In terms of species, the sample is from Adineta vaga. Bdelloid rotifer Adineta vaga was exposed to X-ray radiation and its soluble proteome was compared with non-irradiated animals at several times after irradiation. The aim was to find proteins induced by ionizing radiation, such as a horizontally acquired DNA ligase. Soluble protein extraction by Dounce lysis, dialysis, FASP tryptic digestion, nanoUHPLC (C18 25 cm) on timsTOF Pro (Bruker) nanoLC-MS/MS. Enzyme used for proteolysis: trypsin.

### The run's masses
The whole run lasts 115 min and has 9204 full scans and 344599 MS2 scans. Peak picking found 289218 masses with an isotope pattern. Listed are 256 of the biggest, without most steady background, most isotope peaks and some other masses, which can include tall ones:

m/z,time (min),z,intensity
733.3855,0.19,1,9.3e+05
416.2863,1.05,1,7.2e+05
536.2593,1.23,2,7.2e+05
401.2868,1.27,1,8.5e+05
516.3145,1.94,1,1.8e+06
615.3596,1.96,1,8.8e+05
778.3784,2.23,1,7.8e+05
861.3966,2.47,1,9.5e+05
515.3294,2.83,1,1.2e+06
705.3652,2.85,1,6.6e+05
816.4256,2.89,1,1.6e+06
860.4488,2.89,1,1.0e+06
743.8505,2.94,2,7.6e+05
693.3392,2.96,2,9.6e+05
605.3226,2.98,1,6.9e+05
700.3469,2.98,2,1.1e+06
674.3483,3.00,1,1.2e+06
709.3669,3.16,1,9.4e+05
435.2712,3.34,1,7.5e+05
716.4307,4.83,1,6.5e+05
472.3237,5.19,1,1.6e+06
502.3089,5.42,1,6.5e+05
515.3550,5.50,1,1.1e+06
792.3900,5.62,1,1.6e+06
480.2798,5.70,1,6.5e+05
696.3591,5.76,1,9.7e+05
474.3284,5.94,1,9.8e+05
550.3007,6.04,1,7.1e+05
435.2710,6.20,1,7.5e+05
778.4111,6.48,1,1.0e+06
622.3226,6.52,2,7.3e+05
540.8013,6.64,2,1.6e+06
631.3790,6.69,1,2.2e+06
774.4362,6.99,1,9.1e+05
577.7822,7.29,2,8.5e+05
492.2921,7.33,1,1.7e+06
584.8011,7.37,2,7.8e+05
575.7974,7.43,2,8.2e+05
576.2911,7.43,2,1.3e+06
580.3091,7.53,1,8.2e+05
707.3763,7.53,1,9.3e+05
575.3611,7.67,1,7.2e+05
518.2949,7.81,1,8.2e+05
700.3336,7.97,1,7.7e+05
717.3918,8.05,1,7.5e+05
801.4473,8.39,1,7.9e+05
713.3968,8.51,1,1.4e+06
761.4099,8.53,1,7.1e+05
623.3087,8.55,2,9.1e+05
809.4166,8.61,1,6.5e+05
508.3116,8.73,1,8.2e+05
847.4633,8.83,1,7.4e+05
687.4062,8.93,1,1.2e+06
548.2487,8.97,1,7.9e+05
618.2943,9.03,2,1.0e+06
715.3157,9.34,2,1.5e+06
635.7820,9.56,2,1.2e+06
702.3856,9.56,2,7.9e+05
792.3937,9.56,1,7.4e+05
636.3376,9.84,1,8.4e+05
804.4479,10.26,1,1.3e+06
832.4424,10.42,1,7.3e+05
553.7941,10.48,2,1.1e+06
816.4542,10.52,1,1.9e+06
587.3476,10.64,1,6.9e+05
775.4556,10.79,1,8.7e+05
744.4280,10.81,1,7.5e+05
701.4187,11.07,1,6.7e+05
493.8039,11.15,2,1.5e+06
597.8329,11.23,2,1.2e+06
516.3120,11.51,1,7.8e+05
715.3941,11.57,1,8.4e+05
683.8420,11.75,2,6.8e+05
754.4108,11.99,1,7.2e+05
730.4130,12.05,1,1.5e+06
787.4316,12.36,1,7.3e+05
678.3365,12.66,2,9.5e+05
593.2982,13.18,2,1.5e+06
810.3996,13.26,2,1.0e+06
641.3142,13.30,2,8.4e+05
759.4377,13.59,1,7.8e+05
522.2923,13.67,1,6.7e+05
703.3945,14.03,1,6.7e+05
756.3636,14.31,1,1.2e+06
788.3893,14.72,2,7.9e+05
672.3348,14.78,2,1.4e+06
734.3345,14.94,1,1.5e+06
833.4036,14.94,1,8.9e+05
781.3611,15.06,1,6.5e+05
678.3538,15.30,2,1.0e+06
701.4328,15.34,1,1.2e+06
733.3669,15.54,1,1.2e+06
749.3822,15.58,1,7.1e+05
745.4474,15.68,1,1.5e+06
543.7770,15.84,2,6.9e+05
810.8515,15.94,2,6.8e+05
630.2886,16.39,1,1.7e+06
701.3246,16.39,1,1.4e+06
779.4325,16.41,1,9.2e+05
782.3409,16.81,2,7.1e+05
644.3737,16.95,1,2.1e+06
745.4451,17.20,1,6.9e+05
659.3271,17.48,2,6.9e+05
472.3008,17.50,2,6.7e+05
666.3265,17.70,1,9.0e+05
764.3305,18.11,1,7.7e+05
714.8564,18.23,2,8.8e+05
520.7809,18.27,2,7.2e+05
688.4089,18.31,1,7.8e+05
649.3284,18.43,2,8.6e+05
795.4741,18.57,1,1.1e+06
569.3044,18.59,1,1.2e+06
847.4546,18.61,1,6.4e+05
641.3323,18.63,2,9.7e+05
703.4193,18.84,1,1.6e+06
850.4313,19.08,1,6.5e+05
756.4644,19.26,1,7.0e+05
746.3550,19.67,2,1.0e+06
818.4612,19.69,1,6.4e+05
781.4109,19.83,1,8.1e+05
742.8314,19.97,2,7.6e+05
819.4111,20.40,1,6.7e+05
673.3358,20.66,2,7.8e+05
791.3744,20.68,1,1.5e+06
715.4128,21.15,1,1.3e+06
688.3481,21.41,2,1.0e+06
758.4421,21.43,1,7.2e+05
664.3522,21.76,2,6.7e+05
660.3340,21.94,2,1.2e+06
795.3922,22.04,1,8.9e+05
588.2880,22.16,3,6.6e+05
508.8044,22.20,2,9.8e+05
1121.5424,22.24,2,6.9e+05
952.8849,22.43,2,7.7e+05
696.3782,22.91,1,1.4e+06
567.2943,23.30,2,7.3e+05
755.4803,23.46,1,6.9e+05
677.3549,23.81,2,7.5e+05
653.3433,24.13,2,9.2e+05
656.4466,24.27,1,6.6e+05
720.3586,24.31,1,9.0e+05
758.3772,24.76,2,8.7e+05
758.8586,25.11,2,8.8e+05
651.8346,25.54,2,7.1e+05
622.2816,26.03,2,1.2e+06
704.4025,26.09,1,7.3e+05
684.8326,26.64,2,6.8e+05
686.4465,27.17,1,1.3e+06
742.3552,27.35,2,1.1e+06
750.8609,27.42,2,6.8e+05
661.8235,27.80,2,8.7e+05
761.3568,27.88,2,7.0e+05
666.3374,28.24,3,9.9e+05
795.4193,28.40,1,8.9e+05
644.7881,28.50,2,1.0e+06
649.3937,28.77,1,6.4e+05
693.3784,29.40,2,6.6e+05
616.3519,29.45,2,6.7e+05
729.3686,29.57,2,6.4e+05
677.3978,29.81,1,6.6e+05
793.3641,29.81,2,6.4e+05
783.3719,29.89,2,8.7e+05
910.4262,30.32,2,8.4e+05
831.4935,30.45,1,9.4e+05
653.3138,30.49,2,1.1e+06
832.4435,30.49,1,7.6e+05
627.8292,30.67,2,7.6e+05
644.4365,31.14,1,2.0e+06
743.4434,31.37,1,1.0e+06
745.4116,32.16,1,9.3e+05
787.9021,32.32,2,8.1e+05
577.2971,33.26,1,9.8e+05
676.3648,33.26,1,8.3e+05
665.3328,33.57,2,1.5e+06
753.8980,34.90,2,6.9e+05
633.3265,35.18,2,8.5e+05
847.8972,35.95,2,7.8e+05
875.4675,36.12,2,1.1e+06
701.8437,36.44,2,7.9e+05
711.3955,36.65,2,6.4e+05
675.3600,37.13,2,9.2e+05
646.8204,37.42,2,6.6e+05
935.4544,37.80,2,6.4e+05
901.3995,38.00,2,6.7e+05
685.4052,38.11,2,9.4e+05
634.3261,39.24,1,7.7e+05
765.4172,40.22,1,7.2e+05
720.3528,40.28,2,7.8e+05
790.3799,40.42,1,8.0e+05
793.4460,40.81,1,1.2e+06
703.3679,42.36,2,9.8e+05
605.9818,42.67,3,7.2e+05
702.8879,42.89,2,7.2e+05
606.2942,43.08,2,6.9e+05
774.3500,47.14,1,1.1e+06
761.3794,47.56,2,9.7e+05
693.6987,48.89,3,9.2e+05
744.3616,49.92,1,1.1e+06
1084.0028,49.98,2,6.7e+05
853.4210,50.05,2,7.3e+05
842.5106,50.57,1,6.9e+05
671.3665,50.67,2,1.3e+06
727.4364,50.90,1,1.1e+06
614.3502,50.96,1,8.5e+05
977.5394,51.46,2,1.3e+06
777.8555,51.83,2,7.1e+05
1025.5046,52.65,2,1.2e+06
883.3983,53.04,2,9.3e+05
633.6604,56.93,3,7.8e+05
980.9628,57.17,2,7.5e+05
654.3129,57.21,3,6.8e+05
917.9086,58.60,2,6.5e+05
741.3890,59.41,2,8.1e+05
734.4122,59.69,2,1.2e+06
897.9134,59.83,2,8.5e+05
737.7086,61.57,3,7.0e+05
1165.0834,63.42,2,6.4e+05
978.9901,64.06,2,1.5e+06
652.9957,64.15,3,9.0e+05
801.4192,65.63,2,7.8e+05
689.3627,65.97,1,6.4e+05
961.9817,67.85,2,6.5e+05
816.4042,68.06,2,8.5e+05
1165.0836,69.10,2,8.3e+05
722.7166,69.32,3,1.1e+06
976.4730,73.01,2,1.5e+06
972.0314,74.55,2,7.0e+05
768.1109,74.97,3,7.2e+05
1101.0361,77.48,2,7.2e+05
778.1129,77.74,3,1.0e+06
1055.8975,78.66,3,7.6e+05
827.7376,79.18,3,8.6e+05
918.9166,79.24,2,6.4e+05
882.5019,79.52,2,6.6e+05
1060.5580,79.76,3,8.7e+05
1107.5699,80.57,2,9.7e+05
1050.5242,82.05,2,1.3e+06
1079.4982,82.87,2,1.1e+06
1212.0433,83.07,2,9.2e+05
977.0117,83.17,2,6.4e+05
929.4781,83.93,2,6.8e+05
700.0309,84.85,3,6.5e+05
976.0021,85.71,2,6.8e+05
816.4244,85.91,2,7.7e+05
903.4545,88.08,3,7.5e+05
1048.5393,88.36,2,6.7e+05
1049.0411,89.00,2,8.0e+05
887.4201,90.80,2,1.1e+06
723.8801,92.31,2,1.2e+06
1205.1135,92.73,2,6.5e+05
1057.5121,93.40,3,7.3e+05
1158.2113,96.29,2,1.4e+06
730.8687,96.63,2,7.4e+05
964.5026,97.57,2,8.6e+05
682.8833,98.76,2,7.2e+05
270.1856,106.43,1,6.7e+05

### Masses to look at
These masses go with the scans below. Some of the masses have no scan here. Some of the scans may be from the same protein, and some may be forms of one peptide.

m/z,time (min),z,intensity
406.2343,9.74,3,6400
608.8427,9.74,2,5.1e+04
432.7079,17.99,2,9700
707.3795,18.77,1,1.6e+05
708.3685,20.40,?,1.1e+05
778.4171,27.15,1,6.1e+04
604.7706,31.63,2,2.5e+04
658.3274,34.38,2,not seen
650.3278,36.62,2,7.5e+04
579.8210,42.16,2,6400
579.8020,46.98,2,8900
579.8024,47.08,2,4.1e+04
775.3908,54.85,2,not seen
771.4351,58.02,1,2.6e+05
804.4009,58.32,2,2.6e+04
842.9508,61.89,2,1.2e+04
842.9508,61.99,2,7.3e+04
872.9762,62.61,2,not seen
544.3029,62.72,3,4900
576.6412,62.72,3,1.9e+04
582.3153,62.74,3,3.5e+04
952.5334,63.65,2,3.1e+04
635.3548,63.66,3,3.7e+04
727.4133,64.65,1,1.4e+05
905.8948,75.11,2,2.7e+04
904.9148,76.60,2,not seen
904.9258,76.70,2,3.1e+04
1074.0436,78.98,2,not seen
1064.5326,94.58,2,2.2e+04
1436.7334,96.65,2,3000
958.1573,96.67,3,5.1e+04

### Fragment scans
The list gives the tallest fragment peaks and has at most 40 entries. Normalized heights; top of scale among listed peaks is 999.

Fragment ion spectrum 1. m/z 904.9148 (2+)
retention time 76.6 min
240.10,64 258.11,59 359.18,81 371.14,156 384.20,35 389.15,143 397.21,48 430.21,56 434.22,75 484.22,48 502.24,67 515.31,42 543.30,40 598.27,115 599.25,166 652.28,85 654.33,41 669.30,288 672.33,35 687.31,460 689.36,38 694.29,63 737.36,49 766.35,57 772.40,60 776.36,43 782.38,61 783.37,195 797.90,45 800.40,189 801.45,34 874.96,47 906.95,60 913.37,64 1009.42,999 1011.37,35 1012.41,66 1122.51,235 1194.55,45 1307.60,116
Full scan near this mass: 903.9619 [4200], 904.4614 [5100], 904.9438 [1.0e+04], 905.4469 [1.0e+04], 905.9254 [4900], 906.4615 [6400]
Suggested sequence: EQMLNALPAM(ox)MEQMR - 90%; or EQMLNALPAMM(ox)EQMR - 5%
Fragment matches, assuming the first: 1009.42 y8, 687.31 b6, 669.30 b6-18, 1122.51 y9, 783.37 b7-17, 800.40 b7, 599.25 b5-17, 371.14 b3-18, 389.15 b3, 1307.60 y11, 598.27 b5-18, 434.22 y3, 502.24 b4, 240.10 b2-18, 694.29 y5, 782.38 b7-18, 772.40 a7, 258.11 b2, 430.21 int MLNA, 484.22 b4-18, 776.36 y13(2+)

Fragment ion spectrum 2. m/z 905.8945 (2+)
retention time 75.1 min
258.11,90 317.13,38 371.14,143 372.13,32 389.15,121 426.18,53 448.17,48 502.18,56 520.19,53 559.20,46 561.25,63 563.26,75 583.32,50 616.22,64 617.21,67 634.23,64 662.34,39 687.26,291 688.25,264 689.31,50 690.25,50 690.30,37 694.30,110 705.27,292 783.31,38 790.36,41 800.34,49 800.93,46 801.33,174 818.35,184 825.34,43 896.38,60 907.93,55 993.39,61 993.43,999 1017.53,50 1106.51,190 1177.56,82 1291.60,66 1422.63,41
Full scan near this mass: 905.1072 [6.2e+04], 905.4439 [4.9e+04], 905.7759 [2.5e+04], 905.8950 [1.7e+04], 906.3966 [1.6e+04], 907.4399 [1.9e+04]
Suggested sequence: EQMMNALPAMMEQMR - 99%
Fragment matches: 993.43 y8, 705.27 b6, 687.26 b6-18, 1106.51 y9, 818.35 b7, 801.33 b7-17, 371.14 b3-18, 389.15 b3, 694.30 y5, 258.11 b2, 1177.56 y10, 563.26 y4, 617.21 b5-17, 1291.60 y11, 616.22 b5-18, 634.23 b5, 896.38 y7, 502.18 b4-18, 520.19 b4, 800.34 b7-18, 448.17 int MMNA, 825.34 y6, 790.36 a7, 1422.63 y12, 317.13 int MNA

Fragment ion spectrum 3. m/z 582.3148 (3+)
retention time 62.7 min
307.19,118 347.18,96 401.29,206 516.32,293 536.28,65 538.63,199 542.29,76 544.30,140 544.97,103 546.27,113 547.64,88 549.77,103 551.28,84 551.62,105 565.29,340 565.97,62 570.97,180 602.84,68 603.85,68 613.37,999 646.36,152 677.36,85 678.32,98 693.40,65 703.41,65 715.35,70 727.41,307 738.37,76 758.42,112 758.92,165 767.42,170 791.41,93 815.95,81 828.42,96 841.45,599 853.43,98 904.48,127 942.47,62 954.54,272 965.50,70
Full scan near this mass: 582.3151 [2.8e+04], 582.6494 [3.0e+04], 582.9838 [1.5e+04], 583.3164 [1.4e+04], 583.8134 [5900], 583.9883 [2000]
Suggested sequence: NPEISHLLNNPDLLR - 99%
Fragment matches: 613.37 y5, 841.45 y7, 727.41 y6, 516.32 y4, 954.54 y8, 401.29 y3, 767.42 y13(2+), 758.92 y13-17(2+), 646.36 y11(2+), 544.30 y14(3+), 904.48 b8, 307.19 y5(2+), 758.42 y13-18(2+), 678.32 b6, 791.41 b7, 677.36 int PEISHL, 815.95 y14(2+), 602.84 y10(2+)

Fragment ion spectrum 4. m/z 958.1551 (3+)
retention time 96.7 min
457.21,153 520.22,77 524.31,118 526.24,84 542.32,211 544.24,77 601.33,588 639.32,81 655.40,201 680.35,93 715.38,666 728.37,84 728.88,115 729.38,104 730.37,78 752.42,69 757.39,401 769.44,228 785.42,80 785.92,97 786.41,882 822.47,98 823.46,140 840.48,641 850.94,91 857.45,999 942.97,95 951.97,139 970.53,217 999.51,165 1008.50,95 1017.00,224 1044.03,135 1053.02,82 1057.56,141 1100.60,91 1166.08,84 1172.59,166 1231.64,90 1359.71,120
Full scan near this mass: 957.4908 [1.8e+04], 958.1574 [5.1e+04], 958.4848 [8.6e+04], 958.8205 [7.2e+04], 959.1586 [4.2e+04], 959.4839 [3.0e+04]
Suggested sequence: no peptide assigned

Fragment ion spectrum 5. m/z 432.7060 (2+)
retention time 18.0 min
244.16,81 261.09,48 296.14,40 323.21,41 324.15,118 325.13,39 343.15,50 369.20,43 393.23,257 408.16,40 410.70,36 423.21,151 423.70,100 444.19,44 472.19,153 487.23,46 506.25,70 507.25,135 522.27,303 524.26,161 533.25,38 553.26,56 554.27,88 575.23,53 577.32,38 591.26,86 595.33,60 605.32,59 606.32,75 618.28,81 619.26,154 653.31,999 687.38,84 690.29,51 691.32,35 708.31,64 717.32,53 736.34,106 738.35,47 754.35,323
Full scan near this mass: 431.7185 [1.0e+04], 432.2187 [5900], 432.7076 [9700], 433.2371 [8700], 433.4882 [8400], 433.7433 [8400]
Suggested sequence: QT(-h2o)MEFAR - 80%
Fragment matches: 653.31 y5, 522.27 y4, 393.23 y3, 619.26 b5, 472.19 b4, 736.34 y6, 423.70 parent-18(2+), 591.26 a5, 690.29 b6, 343.15 b3, 261.09 int ME, 444.19 a4, 325.13 b3-18

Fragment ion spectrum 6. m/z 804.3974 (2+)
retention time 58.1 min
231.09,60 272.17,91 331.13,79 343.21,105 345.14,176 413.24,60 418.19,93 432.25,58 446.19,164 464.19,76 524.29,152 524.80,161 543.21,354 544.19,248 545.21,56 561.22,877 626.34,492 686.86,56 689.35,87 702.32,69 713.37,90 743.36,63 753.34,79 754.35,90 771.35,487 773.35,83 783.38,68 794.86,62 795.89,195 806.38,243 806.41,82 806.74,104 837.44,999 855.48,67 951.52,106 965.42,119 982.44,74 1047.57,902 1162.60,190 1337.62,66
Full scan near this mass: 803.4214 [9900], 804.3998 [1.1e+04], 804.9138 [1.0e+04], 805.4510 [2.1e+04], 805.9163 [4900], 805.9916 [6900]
Suggested sequence: TENTDPLPNPWAPR - 99%
Fragment matches: 837.44 y7, 1047.57 y9, 561.22 b5, 626.34 y5, 771.35 b7, 543.21 b5-18, 544.19 b5-17, 795.89 parent-17(2+), 1162.60 y10, 345.14 b3, 446.19 b4, 524.80 y9(2+) isotope, 524.29 y9(2+), 965.42 b9-17, 343.21 y3, 418.19 a4, 272.17 y2, 689.35 y12(2+), 331.13 int NTD, 753.34 b7-18, 982.44 b9, 743.36 a7, 231.09 b2

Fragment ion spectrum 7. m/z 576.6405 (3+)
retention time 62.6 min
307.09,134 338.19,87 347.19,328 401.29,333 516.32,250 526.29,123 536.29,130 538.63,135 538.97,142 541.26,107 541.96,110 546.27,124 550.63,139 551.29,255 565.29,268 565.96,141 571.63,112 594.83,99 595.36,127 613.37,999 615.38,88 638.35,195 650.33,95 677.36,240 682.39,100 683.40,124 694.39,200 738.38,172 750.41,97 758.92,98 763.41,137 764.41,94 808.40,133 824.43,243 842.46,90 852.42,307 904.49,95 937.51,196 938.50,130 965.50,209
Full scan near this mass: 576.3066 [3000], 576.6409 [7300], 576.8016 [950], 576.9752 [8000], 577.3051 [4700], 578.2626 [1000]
Suggested sequence: NPEISHLLN(-nh3)NPDLLR - 35%; or NPEISHLLNN(-nh3)PDLLR - 35%
Fragment matches, assuming the first: 613.37 y5, 401.29 y3, 516.32 y4, 824.43 y7, 694.39 y12(2+), 937.51 y8, 538.63 y14(3+), 595.36 y5-18, 541.26 b5, 758.92 y13(2+), 750.41 y13-17(2+), 904.49 b8

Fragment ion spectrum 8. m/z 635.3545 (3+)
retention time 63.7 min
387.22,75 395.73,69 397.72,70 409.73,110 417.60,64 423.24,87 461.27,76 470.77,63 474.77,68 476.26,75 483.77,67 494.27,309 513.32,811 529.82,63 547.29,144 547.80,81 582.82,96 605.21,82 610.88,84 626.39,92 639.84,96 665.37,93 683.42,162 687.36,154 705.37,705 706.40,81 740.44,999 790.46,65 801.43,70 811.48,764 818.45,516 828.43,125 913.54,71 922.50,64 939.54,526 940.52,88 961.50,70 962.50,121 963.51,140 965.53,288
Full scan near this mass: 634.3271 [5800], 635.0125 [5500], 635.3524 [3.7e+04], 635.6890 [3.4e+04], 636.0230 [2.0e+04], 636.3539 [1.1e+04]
Suggested sequence: LHTAAPNLFQAGGLPAGLR - 99%
Fragment matches: 740.44 y8, 513.32 y5, 811.48 y9, 705.37 b7, 939.54 y10, 818.45 b8, 494.27 b5, 965.53 b9, 683.42 y7, 687.36 b7-18, 547.29 b10(2+), 409.73 b8(2+), 582.82 b11(2+), 639.84 b13(2+), 626.39 y6, 423.24 b4, 476.26 b5-18, 801.43 b8-17, 790.46 a8, 922.50 y10-17

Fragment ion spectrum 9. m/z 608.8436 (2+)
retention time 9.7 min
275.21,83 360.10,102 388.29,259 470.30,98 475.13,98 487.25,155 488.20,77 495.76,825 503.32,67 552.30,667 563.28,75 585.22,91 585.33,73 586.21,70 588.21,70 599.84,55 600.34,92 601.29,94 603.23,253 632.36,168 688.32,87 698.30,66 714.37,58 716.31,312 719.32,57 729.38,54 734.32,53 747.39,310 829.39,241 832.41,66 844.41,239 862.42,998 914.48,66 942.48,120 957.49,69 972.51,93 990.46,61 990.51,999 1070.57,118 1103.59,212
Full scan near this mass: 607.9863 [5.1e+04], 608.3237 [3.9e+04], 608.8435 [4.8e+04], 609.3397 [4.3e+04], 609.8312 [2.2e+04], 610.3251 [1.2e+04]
Suggested sequence: ILKDDEDLKK - 50%; or ILKDDEDIKK - 50%
Fragment matches, assuming the first: 990.51 y8, 862.42 y7, 495.76 y8(2+), 552.30 y9(2+), 747.39 y6, 388.29 y3, 829.39 b7, 844.41 y7-18, 1103.59 y9, 632.36 y5, 487.25 y8-17(2+), 942.48 b8, 1070.57 b9, 360.10 int DDE, 470.30 b4, 475.13 int DDED, 972.51 y8-18, 275.21 y2, 488.20 int KDDE, 585.33 b5, 503.32 y4, 914.48 a8, 714.37 b6, 599.84 parent-18(2+), 729.38 y6-18

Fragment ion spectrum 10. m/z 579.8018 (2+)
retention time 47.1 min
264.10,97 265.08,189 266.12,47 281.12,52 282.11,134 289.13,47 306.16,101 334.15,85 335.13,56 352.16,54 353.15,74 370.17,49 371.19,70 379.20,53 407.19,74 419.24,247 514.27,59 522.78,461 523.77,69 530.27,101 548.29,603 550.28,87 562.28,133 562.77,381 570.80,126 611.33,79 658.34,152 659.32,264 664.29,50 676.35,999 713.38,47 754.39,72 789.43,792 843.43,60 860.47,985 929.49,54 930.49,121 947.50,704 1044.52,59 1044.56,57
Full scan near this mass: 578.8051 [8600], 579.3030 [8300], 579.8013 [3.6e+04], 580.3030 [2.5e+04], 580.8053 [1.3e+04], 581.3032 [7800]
Suggested sequence: NPSALQELMR - 99%
Fragment matches: 676.35 y5, 860.47 y7, 789.43 y6, 947.50 y8, 548.29 y4, 522.78 y9(2+), 659.32 y5-17, 419.24 y3, 658.34 y5-18, 282.11 b3-17, 570.80 parent-18(2+), 530.27 y4-18, 306.16 y2, 353.15 b4-17, 371.19 int LQE, 843.43 y7-17, 514.27 y9-17(2+), 1044.56 y9, 352.16 b4-18, 929.49 y8-18, 281.12 b3-18, 370.17 b4, 289.13 y2-17

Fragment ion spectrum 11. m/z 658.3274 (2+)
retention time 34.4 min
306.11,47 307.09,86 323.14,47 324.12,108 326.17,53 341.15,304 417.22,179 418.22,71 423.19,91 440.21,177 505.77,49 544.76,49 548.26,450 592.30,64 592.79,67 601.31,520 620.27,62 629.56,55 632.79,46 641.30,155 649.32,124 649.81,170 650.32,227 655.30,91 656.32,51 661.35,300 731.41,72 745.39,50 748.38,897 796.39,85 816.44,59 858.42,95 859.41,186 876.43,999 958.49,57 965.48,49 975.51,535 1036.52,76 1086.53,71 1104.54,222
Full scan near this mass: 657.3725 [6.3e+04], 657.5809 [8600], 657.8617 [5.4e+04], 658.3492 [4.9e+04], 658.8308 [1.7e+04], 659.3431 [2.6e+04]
Suggested sequence: NPEVQSLMQNR - 99%
Fragment matches: 876.43 y7, 748.38 y6, 975.51 y8, 601.31 y10(2+), 548.26 y4, 341.15 b3, 661.35 y5, 650.32 parent-17(2+) isotope, 1104.54 y9, 859.41 y7-17, 417.22 y3, 440.21 b4, 649.81 parent-17(2+), 649.32 parent-18(2+), 324.12 b3-17, 858.42 y7-18, 423.19 b4-17, 655.30 b6, 1086.53 y9-18, 592.79 y10-17(2+), 592.30 y10-18(2+), 326.17 int PEV, 323.14 b3-18

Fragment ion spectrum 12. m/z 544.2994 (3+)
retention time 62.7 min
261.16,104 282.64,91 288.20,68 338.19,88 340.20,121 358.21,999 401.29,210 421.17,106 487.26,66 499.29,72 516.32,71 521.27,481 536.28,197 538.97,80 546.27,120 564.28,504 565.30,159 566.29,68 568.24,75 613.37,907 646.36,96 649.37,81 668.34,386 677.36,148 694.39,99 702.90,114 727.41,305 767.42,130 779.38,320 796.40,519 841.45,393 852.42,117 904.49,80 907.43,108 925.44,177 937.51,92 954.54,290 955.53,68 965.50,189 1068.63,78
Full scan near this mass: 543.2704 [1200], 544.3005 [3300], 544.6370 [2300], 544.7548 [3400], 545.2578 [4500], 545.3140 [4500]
Compared with scan 3, the neutral mass is about 114.05 Da lighter. The two peak together, so the shorter may have broken off the longer in the ion source. The peaks in common include scan 3's y3, y4, y5, y6, y7, y8, y11(2+) and y13(2+). Moved by the same mass: that scan's b6 to 564.28 (b5 here), b7 to 677.36 (b6 here).
Suggested sequence: PEISHLLNNPDLLR - 99%
Fragment matches: 613.37 y5, 564.28 b5, 841.45 y7, 727.41 y6, 954.54 y8, 401.29 y3, 536.28 a5, 677.36 b6, 767.42 y13(2+), 546.27 b5-18, 702.90 y12(2+), 694.39 y12-17(2+), 646.36 y11(2+), 937.51 y8-17, 282.64 b5(2+), 338.19 int ISH, 649.37 a6, 904.49 b8, 499.29 y4-17, 516.32 y4, 288.20 y2

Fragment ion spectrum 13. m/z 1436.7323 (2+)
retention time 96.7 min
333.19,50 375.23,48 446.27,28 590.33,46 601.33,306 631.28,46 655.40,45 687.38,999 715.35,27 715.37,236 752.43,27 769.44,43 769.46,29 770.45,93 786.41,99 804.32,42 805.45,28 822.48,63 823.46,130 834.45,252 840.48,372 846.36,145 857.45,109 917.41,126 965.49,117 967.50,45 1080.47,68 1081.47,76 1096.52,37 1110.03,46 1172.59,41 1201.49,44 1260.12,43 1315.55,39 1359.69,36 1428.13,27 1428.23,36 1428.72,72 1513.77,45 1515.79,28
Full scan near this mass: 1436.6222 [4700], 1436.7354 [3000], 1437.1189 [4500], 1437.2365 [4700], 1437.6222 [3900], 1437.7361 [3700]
Suggested sequence: unidentified

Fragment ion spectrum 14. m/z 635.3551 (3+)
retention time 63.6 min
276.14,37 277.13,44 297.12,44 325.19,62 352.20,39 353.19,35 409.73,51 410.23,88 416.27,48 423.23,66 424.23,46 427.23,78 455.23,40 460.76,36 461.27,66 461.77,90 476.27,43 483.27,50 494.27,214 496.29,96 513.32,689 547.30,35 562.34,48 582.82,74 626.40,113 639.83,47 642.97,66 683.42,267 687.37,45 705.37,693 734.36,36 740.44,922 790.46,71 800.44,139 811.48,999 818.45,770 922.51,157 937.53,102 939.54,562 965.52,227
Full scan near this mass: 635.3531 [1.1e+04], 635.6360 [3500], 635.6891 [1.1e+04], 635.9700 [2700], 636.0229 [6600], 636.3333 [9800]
Same precursor as scan 8 and at about the same time. Shared peaks include scan 8's b11(2+), b13(2+), y5, y6, y7, y8, y9 and y10.
Suggested sequence: LHTAAPNLFQAGGLPAGLR - 99%
Fragment matches: 811.48 y9, 740.44 y8, 818.45 b8, 705.37 b7, 513.32 y5, 939.54 y10, 683.42 y7, 965.52 b9, 494.27 b5, 922.51 y10-17, 800.44 b8-18, 626.40 y6, 937.53 a9, 496.29 y5-17, 461.77 y10-17(2+), 582.82 b11(2+), 790.46 a8, 423.23 b4, 325.19 int PNL, 409.73 b8(2+), 483.27 b9(2+), 416.27 y4, 639.83 b13(2+), 687.37 b7-18, 476.27 b5-18, 352.20 b3, 276.14 int FQ, 547.30 b10(2+), 353.19 b7(2+)

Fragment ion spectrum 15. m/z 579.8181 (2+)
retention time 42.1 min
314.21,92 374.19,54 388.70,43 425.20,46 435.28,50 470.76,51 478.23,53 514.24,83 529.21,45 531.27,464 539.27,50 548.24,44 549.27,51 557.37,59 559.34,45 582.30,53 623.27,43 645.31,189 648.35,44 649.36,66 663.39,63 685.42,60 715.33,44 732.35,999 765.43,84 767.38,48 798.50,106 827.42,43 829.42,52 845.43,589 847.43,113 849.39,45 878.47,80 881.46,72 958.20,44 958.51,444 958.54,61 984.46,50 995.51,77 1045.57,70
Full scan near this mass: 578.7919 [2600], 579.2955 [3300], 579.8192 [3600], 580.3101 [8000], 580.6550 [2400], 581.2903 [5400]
Suggested sequence: SLLLSNPQMR - 95%
Fragment matches: 732.35 y6, 845.43 y7, 531.27 y4, 958.51 y8, 645.31 y5, 314.21 b3, 514.24 y4-17, 470.76 y8-18(2+), 715.33 y6-17, 827.42 y7-18

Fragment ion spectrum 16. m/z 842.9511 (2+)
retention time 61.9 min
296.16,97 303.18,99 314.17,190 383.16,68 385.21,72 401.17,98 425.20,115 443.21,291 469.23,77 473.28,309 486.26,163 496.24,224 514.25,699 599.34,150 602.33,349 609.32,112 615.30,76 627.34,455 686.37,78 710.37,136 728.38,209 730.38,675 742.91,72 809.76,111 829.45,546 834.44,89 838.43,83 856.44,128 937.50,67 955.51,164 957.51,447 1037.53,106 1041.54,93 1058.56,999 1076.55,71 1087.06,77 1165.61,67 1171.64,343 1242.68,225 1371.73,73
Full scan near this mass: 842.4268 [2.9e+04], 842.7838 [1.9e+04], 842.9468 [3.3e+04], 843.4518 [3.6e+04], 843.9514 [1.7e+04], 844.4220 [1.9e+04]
Suggested sequence: EALEAITQVQEGLQR - 99%
Fragment matches: 1058.56 y9, 514.25 b5, 730.38 y6, 829.45 y7, 627.34 b6, 957.51 y8, 602.33 y5, 1171.64 y10, 473.28 y4, 443.21 b4, 1242.68 y11, 496.24 b5-18, 728.38 b7, 314.17 b3, 955.51 b9, 486.26 a5, 599.34 a6, 710.37 b7-18, 856.44 b8, 425.20 b4-18, 609.32 b6-18, 303.18 y2, 296.16 b3-18, 1041.54 y9-17, 834.44 parent-17(2+), 838.43 b8-18, 686.37 y12(2+), 1371.73 y12, 385.21 int ALEA, 742.91 y13(2+), 937.50 b9-18

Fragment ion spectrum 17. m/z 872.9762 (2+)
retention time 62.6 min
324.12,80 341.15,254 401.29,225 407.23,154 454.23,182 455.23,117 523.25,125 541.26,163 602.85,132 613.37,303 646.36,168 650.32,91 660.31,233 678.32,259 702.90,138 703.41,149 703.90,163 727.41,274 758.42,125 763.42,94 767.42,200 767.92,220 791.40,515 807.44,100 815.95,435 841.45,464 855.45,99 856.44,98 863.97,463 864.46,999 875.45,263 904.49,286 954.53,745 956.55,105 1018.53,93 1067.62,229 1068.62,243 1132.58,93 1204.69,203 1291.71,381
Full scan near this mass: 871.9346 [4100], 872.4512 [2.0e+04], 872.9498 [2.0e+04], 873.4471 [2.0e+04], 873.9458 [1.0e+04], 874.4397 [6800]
Same neutral mass as scan 3, in a different charge state and at about the same time. The peaks in common include scan 3's y5, y6, y7, y8, y10(2+), y11(2+), y13(2+) and y14(2+).
Suggested sequence: NPEISHLLNNPDLLR - 99%
Fragment matches: 864.46 parent-17(2+), 954.53 y8, 791.40 b7, 841.45 y7, 863.97 parent-18(2+), 815.95 y14(2+), 1291.71 y11, 613.37 y5, 904.49 b8, 727.41 y6, 678.32 b6, 341.15 b3, 1068.62 y9 isotope, 660.31 b6-18, 1067.62 y9, 401.29 y3, 767.92 y13(2+) isotope, 1204.69 y10, 767.42 y13(2+), 454.23 b4, 646.36 y11(2+), 703.90 y12(2+) 2nd isotope, 541.26 b5, 703.41 y12(2+) isotope, 702.90 y12(2+), 602.85 y10(2+), 523.25 b5-18, 758.42 y13-18(2+), 807.44 y14-17(2+), 1018.53 b9, 1132.58 b10, 650.32 a6, 324.12 b3-17

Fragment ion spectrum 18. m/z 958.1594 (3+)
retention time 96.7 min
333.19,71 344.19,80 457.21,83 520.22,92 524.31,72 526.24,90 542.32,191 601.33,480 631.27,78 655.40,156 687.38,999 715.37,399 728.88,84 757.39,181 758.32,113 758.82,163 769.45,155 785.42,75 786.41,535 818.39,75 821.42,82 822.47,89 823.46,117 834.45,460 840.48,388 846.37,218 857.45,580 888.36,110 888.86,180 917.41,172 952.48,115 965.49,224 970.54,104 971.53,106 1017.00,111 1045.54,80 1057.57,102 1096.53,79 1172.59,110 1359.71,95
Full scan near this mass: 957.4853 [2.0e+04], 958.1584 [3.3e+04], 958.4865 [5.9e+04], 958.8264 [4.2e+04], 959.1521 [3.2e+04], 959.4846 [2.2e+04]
Suggested sequence: unassigned

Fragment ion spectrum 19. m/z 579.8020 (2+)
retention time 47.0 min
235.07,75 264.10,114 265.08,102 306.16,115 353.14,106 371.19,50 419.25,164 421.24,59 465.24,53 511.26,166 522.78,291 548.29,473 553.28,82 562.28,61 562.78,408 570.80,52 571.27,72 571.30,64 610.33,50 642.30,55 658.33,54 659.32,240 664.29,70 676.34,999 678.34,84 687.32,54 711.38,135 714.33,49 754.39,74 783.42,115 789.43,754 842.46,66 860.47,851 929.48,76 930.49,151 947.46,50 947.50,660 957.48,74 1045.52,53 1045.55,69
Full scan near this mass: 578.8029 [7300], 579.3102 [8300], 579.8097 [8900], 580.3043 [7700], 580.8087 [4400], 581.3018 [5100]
The same precursor as scan 10 and at about the same time. The peaks in common include scan 10's y2, y3, y4, y5, y6, y7, y8 and y9(2+).
Suggested sequence: NPSALQELMR - 99%
Fragment matches: 676.34 y5, 860.47 y7, 789.43 y6, 947.50 y8, 548.29 y4, 522.78 y9(2+), 659.32 y5-17, 419.25 y3, 930.49 y8-17, 306.16 y2, 353.14 b4-17, 929.48 y8-18, 842.46 y7-18, 571.30 parent-18(2+) isotope, 658.33 y5-18, 465.24 b5-18, 570.80 parent-18(2+), 371.19 int LQE

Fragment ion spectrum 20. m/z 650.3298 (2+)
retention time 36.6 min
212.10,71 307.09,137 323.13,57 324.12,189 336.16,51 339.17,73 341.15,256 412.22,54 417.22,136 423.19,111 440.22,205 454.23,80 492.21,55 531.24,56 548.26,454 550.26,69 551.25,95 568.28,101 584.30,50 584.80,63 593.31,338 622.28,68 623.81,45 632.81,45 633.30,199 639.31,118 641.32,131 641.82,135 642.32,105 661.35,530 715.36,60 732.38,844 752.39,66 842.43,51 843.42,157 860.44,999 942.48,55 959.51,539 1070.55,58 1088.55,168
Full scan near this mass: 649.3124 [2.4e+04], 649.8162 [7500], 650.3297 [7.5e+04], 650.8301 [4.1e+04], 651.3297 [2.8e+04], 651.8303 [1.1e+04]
Suggested sequence: NPEVQALMQNR - 99%
Fragment matches: 860.44 y7, 732.38 y6, 959.51 y8, 661.35 y5, 548.26 y4, 593.31 y10(2+), 341.15 b3, 440.22 b4, 324.12 b3-17, 1088.55 y9, 843.42 y7-17, 417.22 y3, 641.82 parent-17(2+), 641.32 parent-18(2+), 639.31 b6, 423.19 b4-17, 568.28 b5, 551.25 b5-17, 454.23 int PEVQ, 212.10 b2, 550.26 b5-18, 622.28 b6-17, 752.39 b7, 584.80 y10-17(2+), 715.36 y6-17, 1070.55 y9-18, 323.13 b3-18, 531.24 y4-17, 942.48 y8-17, 412.22 a4, 584.30 y10-18(2+)

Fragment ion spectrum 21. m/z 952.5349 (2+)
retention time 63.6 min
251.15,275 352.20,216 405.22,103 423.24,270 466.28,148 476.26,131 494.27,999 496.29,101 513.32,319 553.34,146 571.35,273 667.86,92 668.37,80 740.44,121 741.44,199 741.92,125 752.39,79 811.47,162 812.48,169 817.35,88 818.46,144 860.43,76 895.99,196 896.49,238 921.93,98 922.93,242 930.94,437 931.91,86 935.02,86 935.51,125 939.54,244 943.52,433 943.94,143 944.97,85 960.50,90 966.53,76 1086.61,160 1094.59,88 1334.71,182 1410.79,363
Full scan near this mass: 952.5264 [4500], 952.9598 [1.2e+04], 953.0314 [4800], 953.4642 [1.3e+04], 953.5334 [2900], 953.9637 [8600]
Same neutral mass as scan 14, in a different charge state and at about the same time. Recurring here: that scan's b3, b4, b5, b8, y5, y8, y9 and y10.
Suggested sequence: LHTAAPNLFQAGGLPAGLR - 99%
Fragment matches: 494.27 b5, 943.52 parent-18(2+), 1410.79 y14, 513.32 y5, 251.15 b2, 423.24 b4, 939.54 y10, 896.49 y18(2+) isotope, 352.20 b3, 895.99 y18(2+), 812.48 y9 isotope, 811.47 y9, 1086.61 y11, 466.28 a5, 818.46 b8, 476.26 b5-18, 740.44 y8, 405.22 b4-18, 496.29 y5-17

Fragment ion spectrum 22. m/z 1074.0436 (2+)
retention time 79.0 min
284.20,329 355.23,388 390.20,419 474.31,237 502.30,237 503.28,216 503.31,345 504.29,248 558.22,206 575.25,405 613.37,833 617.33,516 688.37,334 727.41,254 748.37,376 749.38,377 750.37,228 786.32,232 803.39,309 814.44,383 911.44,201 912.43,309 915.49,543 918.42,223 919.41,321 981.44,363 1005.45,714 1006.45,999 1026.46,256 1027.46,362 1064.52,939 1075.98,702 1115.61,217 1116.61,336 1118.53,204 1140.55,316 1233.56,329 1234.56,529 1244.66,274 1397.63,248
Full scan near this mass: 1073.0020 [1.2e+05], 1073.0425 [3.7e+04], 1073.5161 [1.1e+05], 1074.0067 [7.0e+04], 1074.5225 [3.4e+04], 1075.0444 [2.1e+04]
Suggested sequence: QLMDSPMVQSITSNPDLLR as its M+2 isotope - 75%; or QLMDSPMVQ(deam)SITSNPDLLR as its M+1 isotope - 10%
Fragment matches, assuming the first: 1064.52 parent-17(2+), 613.37 y5, 915.49 y8, 575.25 b5, 814.44 y7, 1116.61 y10 isotope, 727.41 y6, 786.32 b7-17, 1115.61 y10, 558.22 b5-17

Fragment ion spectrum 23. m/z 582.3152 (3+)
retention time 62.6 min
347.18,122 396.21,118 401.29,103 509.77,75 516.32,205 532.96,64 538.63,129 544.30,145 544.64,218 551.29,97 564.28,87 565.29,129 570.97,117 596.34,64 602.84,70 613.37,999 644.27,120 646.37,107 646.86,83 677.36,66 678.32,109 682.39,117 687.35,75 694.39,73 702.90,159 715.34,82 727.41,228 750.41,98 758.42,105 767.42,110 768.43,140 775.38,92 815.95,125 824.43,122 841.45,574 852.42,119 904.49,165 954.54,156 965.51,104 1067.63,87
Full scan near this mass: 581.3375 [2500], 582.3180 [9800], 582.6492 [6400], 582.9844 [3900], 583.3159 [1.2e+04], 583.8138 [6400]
The same precursor as scan 3 and at about the same time. The peaks in common include scan 3's y6, y7, y8, y10(2+), y11(2+), y13(2+), y14(2+) and y14(3+).
Suggested sequence: NPEISHLLNNPDLLR - 99%
Fragment matches: 613.37 y5, 841.45 y7, 727.41 y6, 544.64 y14(3+) isotope, 516.32 y4, 904.49 b8, 702.90 y12(2+), 954.54 y8, 544.30 y14(3+), 815.95 y14(2+), 824.43 y7-17, 396.21 b7(2+), 767.42 y13(2+), 678.32 b6, 646.37 y11(2+), 758.42 y13-18(2+), 401.29 y3, 1067.63 y9, 509.77 b9(2+), 694.39 y12-17(2+), 602.84 y10(2+), 596.34 y5-17

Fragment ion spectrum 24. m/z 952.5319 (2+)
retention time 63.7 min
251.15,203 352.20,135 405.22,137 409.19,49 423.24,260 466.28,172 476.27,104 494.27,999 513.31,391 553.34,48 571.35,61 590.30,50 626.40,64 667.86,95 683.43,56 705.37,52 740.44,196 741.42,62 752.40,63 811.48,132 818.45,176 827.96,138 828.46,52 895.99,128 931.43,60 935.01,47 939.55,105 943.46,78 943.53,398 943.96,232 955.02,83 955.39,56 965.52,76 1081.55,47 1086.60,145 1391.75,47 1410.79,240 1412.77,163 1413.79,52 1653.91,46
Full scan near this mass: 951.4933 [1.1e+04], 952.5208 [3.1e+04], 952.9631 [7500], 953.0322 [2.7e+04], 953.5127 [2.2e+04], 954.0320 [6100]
Same neutral mass as scan 14, in a different charge state and at about the same time. Recurring here: scan 14's b8, b9, y5, y6, y7, y8, y9 and y10.
Suggested sequence: LHTAAPNLFQAGGLPAGLR - 99%
Fragment matches: 494.27 b5, 943.53 parent-18(2+), 513.31 y5, 423.24 b4, 1410.79 y14, 251.15 b2, 740.44 y8, 818.45 b8, 466.28 a5, 1086.60 y11, 405.22 b4-18, 352.20 b3, 811.48 y9, 895.99 y18(2+), 939.55 y10, 476.27 b5-18, 965.52 b9, 626.40 y6, 741.42 y15(2+), 683.43 y7, 705.37 b7, 1391.75 b14, 1653.91 y17

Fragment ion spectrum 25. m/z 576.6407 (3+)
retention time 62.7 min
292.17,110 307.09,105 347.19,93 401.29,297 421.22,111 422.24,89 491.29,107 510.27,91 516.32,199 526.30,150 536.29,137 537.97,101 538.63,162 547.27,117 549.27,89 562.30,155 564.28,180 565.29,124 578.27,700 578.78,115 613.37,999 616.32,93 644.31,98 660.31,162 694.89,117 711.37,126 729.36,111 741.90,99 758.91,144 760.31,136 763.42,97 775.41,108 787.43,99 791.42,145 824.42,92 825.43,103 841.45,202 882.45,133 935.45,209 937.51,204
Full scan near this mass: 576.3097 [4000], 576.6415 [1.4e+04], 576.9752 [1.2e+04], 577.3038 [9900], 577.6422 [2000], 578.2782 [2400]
Suggested sequence: no reliable match

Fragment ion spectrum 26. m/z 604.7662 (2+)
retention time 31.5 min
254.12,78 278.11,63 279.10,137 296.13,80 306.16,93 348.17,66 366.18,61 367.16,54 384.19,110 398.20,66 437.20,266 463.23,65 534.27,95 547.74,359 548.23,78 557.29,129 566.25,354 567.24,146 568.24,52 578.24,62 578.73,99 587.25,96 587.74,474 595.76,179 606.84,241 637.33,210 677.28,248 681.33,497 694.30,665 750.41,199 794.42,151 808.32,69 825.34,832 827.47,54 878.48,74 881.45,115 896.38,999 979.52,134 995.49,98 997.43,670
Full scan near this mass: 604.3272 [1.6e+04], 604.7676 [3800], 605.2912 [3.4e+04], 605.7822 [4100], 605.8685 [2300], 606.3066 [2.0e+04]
Suggested sequence: NPTAMQEMMR - 99%
Fragment matches: 896.38 y7, 825.34 y6, 997.43 y8, 694.30 y5, 547.74 y9(2+), 566.25 y4, 437.20 y3, 677.28 y5-17, 595.76 parent-18(2+), 384.19 b4, 306.16 y2, 296.13 b3-17, 548.23 y4-18, 808.32 y6-17, 366.18 b4-18, 367.16 b4-17

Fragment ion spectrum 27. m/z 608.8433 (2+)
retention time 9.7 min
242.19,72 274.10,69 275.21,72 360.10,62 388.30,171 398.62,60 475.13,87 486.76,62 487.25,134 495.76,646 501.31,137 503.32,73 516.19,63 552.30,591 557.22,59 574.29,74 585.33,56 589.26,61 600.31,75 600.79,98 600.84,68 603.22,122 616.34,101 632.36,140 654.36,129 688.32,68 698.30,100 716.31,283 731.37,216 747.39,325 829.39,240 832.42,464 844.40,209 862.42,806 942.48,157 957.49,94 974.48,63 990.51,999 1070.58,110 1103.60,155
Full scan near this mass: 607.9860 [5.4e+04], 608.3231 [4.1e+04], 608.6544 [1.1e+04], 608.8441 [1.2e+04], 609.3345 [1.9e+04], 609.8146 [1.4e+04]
Suggested sequence: ILKDDEDLKK - 50%; or ILKDDEDIKK - 50%
Fragment matches, assuming the first: 990.51 y8, 862.42 y7, 495.76 y8(2+), 552.30 y9(2+), 747.39 y6, 829.39 b7, 844.40 y7-18, 388.30 y3, 942.48 b8, 1103.60 y9, 632.36 y5, 487.25 y8-17(2+), 1070.58 b9, 475.13 int DDED, 503.32 y4, 242.19 int LK, 275.21 y2, 360.10 int DDE, 486.76 y8-18(2+), 585.33 b5

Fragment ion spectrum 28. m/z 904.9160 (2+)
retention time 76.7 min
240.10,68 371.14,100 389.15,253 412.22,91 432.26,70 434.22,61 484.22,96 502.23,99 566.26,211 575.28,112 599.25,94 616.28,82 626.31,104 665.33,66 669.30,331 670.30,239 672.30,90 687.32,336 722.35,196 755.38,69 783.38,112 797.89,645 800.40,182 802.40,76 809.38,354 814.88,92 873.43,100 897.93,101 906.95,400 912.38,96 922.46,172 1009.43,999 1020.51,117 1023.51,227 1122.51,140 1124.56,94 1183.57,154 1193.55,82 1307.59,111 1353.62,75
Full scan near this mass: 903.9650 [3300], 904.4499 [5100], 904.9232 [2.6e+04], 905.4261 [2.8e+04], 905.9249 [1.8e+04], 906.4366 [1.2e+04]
Same precursor as scan 1 and at about the same time. A modification may sit on another residue here, which would move the fragments between the two sites. Recurring here: that scan's b3, b4, b6, b7, y3, y8, y9 and y11.
Suggested sequence: EQMLNALPAMM(ox)EQMR - 55%; or EQMLNALPAM(ox)MEQMR - 40%
Fragment matches, assuming the first: 1009.43 y8, 687.32 b6, 669.30 b6-18, 389.15 b3, 800.40 b7, 1122.51 y9, 783.38 b7-17, 1307.59 y11, 371.14 b3-18, 502.23 b4, 912.38 y7, 484.22 b4-18, 599.25 b5-17, 1193.55 y10, 616.28 b5, 240.10 b2-18, 434.22 y3

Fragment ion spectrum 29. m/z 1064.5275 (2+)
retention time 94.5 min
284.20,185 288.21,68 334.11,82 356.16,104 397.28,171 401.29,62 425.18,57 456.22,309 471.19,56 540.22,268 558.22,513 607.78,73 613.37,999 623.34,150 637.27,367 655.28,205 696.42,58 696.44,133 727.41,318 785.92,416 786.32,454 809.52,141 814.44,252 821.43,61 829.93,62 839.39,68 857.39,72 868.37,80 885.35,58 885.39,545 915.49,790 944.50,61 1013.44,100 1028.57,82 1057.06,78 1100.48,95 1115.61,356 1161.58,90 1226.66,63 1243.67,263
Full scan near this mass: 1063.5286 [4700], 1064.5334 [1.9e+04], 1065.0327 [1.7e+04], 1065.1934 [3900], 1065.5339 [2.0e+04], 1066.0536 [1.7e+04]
Suggested sequence: (pyro)-QLMDSPMVQSITSNPDLLR - 99%
Fragment matches: 613.37 y5, 915.49 y8, 885.39 b8, 558.22 b5, 786.32 b7, 785.92 y14(2+), 637.27 b6-18, 1115.61 y10, 727.41 y6, 456.22 int PMVQ, 540.22 b5-18, 1243.67 y11, 814.44 y7, 655.28 b6, 356.16 b3, 1013.44 b9, 1100.48 b10, 1028.57 y9, 334.11 int MDS, 857.39 a8, 288.21 y2, 401.29 y3, 471.19 b4

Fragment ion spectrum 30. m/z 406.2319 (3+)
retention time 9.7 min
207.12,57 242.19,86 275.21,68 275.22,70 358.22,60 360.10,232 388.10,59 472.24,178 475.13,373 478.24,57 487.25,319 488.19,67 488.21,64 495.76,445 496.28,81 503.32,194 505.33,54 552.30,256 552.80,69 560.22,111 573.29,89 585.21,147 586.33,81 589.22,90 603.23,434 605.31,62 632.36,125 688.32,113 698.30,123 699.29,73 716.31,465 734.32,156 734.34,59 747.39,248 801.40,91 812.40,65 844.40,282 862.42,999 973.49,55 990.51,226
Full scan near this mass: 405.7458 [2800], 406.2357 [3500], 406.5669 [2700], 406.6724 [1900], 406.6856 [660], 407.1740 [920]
Suggested sequence: ILKDDEDLKK - 50%; or ILKDDEDIKK - 50%
Fragment matches, assuming the first: 862.42 y7, 495.76 y8(2+), 487.25 y8-17(2+), 844.40 y7-18, 552.30 y9(2+), 747.39 y6, 360.10 int DDE, 990.51 y8, 503.32 y4, 472.24 int LKDD, 632.36 y5, 242.19 int LK, 275.21 y2, 973.49 y8-17

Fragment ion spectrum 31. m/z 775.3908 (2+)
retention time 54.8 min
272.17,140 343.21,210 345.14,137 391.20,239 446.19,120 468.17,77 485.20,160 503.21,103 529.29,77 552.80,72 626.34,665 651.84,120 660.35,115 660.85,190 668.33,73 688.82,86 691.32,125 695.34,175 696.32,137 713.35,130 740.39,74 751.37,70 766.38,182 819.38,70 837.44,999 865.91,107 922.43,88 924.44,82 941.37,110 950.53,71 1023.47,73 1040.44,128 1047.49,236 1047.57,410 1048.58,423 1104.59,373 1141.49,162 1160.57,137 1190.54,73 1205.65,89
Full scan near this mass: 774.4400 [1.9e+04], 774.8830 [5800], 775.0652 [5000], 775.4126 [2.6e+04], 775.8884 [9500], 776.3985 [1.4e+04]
Suggested sequence: TENTGPLPNPWAPR - 99%
Fragment matches: 837.44 y7, 626.34 y5, 1048.58 y9 isotope, 1047.57 y9, 1104.59 y10, 343.21 y3, 766.38 parent-18(2+), 695.34 b7-18, 485.20 b5-18, 272.17 y2, 345.14 b3, 696.32 b7-17, 713.35 b7, 446.19 b4, 651.84 y12-17(2+), 660.35 y12(2+), 503.21 b5, 1205.65 y11, 924.44 b9, 529.29 y4, 740.39 y6, 1190.54 b11-17, 552.80 y10(2+), 950.53 y8

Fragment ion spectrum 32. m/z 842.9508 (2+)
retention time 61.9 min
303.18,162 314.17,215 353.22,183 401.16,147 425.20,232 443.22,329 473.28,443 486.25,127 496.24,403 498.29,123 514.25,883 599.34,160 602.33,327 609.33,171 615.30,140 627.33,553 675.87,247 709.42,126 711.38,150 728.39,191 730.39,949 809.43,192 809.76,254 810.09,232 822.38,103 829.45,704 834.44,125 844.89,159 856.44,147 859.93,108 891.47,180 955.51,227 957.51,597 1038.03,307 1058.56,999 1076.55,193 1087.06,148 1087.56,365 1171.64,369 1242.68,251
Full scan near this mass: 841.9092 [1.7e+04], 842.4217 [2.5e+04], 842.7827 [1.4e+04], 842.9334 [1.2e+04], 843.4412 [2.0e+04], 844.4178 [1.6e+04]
The same precursor as scan 16 and at about the same time. Shared peaks include that scan's y4, y5, y6, y7, y8, y9, y10 and y11.
Suggested sequence: EALEAITQVQEGLQR - 99%
Fragment matches: 1058.56 y9, 730.39 y6, 514.25 b5, 829.45 y7, 957.51 y8, 627.33 b6, 473.28 y4, 496.24 b5-18, 1171.64 y10, 443.22 b4, 602.33 y5, 1242.68 y11, 425.20 b4-18, 955.51 b9, 314.17 b3, 728.39 b7, 609.33 b6-18, 303.18 y2, 599.34 a6, 856.44 b8, 486.25 a5, 834.44 parent-17(2+)

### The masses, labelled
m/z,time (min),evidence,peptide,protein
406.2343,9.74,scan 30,ILKDDEDLKK (I or L uncertain),Ubiquilin (A0A815MFJ7)
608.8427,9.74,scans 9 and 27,ILKDDEDLKK (I or L uncertain),Ubiquilin (A0A815MFJ7)
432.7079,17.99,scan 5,QT(-h2o)MEFAR (uncertain),"Ubiquilin (A0A815MFJ7), if the peptide is right"
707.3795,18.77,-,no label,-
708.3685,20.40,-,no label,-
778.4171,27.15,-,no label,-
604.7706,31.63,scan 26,NPTAMQEMMR,Ubiquilin (A0A815MFJ7)
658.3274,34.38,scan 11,NPEVQSLMQNR,a variant or close relative of Ubiquilin (A0A815MFJ7)
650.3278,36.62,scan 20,NPEVQALMQNR,Ubiquilin (A0A815MFJ7)
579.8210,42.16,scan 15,SLLLSNPQMR,a variant or close relative of Ubiquilin (A0A815MFJ7)
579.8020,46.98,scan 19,NPSALQELMR,a variant or close relative of Ubiquilin (A0A815MFJ7)
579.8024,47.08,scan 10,NPSALQELMR,a variant or close relative of Ubiquilin (A0A815MFJ7)
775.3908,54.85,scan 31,TENTGPLPNPWAPR,a variant or close relative of Ubiquilin (A0A815MFJ7)
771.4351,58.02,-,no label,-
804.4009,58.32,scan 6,TENTDPLPNPWAPR,Ubiquilin (A0A815MFJ7)
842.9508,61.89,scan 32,EALEAITQVQEGLQR,Ubiquilin (A0A815MFJ7)
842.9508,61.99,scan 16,EALEAITQVQEGLQR,Ubiquilin (A0A815MFJ7)
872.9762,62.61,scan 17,NPEISHLLNNPDLLR,Ubiquilin (A0A815MFJ7)
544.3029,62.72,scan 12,PEISHLLNNPDLLR,Ubiquilin (A0A815MFJ7)
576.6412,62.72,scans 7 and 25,NPEISHLLN(-nh3)NPDLLR (only a guess),"Ubiquilin (A0A815MFJ7), if the peptide is right"
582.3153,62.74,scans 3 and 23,NPEISHLLNNPDLLR,Ubiquilin (A0A815MFJ7)
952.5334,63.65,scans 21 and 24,LHTAAPNLFQAGGLPAGLR,Ubiquilin (A0A815MFJ7)
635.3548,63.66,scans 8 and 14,LHTAAPNLFQAGGLPAGLR,Ubiquilin (A0A815MFJ7)
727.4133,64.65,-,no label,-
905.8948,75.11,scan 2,EQMMNALPAMMEQMR,a variant or close relative of Ubiquilin (A0A815MFJ7)
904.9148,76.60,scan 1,EQMLNALPAM(ox)MEQMR (site uncertain),a variant or close relative of Ubiquilin (A0A815MFJ7)
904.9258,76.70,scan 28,EQMLNALPAMM(ox)EQMR (site uncertain),a variant or close relative of Ubiquilin (A0A815MFJ7)
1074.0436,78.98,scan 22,QLMDSPMVQSITSNPDLLR as its M+2 isotope (uncertain),a variant or close relative of Ubiquilin (A0A815MFJ7)
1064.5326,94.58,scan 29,(pyro)-QLMDSPMVQSITSNPDLLR,a variant or close relative of Ubiquilin (A0A815MFJ7)
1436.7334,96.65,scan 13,no label,-
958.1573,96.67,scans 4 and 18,no label,-

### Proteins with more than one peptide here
- Scans 1, 2, 3, 6, 8, 9, 10, 11, 12, 14, 15, 16, 17, 19, 20, 21, 22, 23, 24, 26, 27, 28, 29, 30, 31 and 32: 15 peptides of Ubiquilin (XAT740_LOCUS35022, A0A815MFJ7, Adineta ricciae) or of its close relatives. Scans 5 and 7 may belong here too.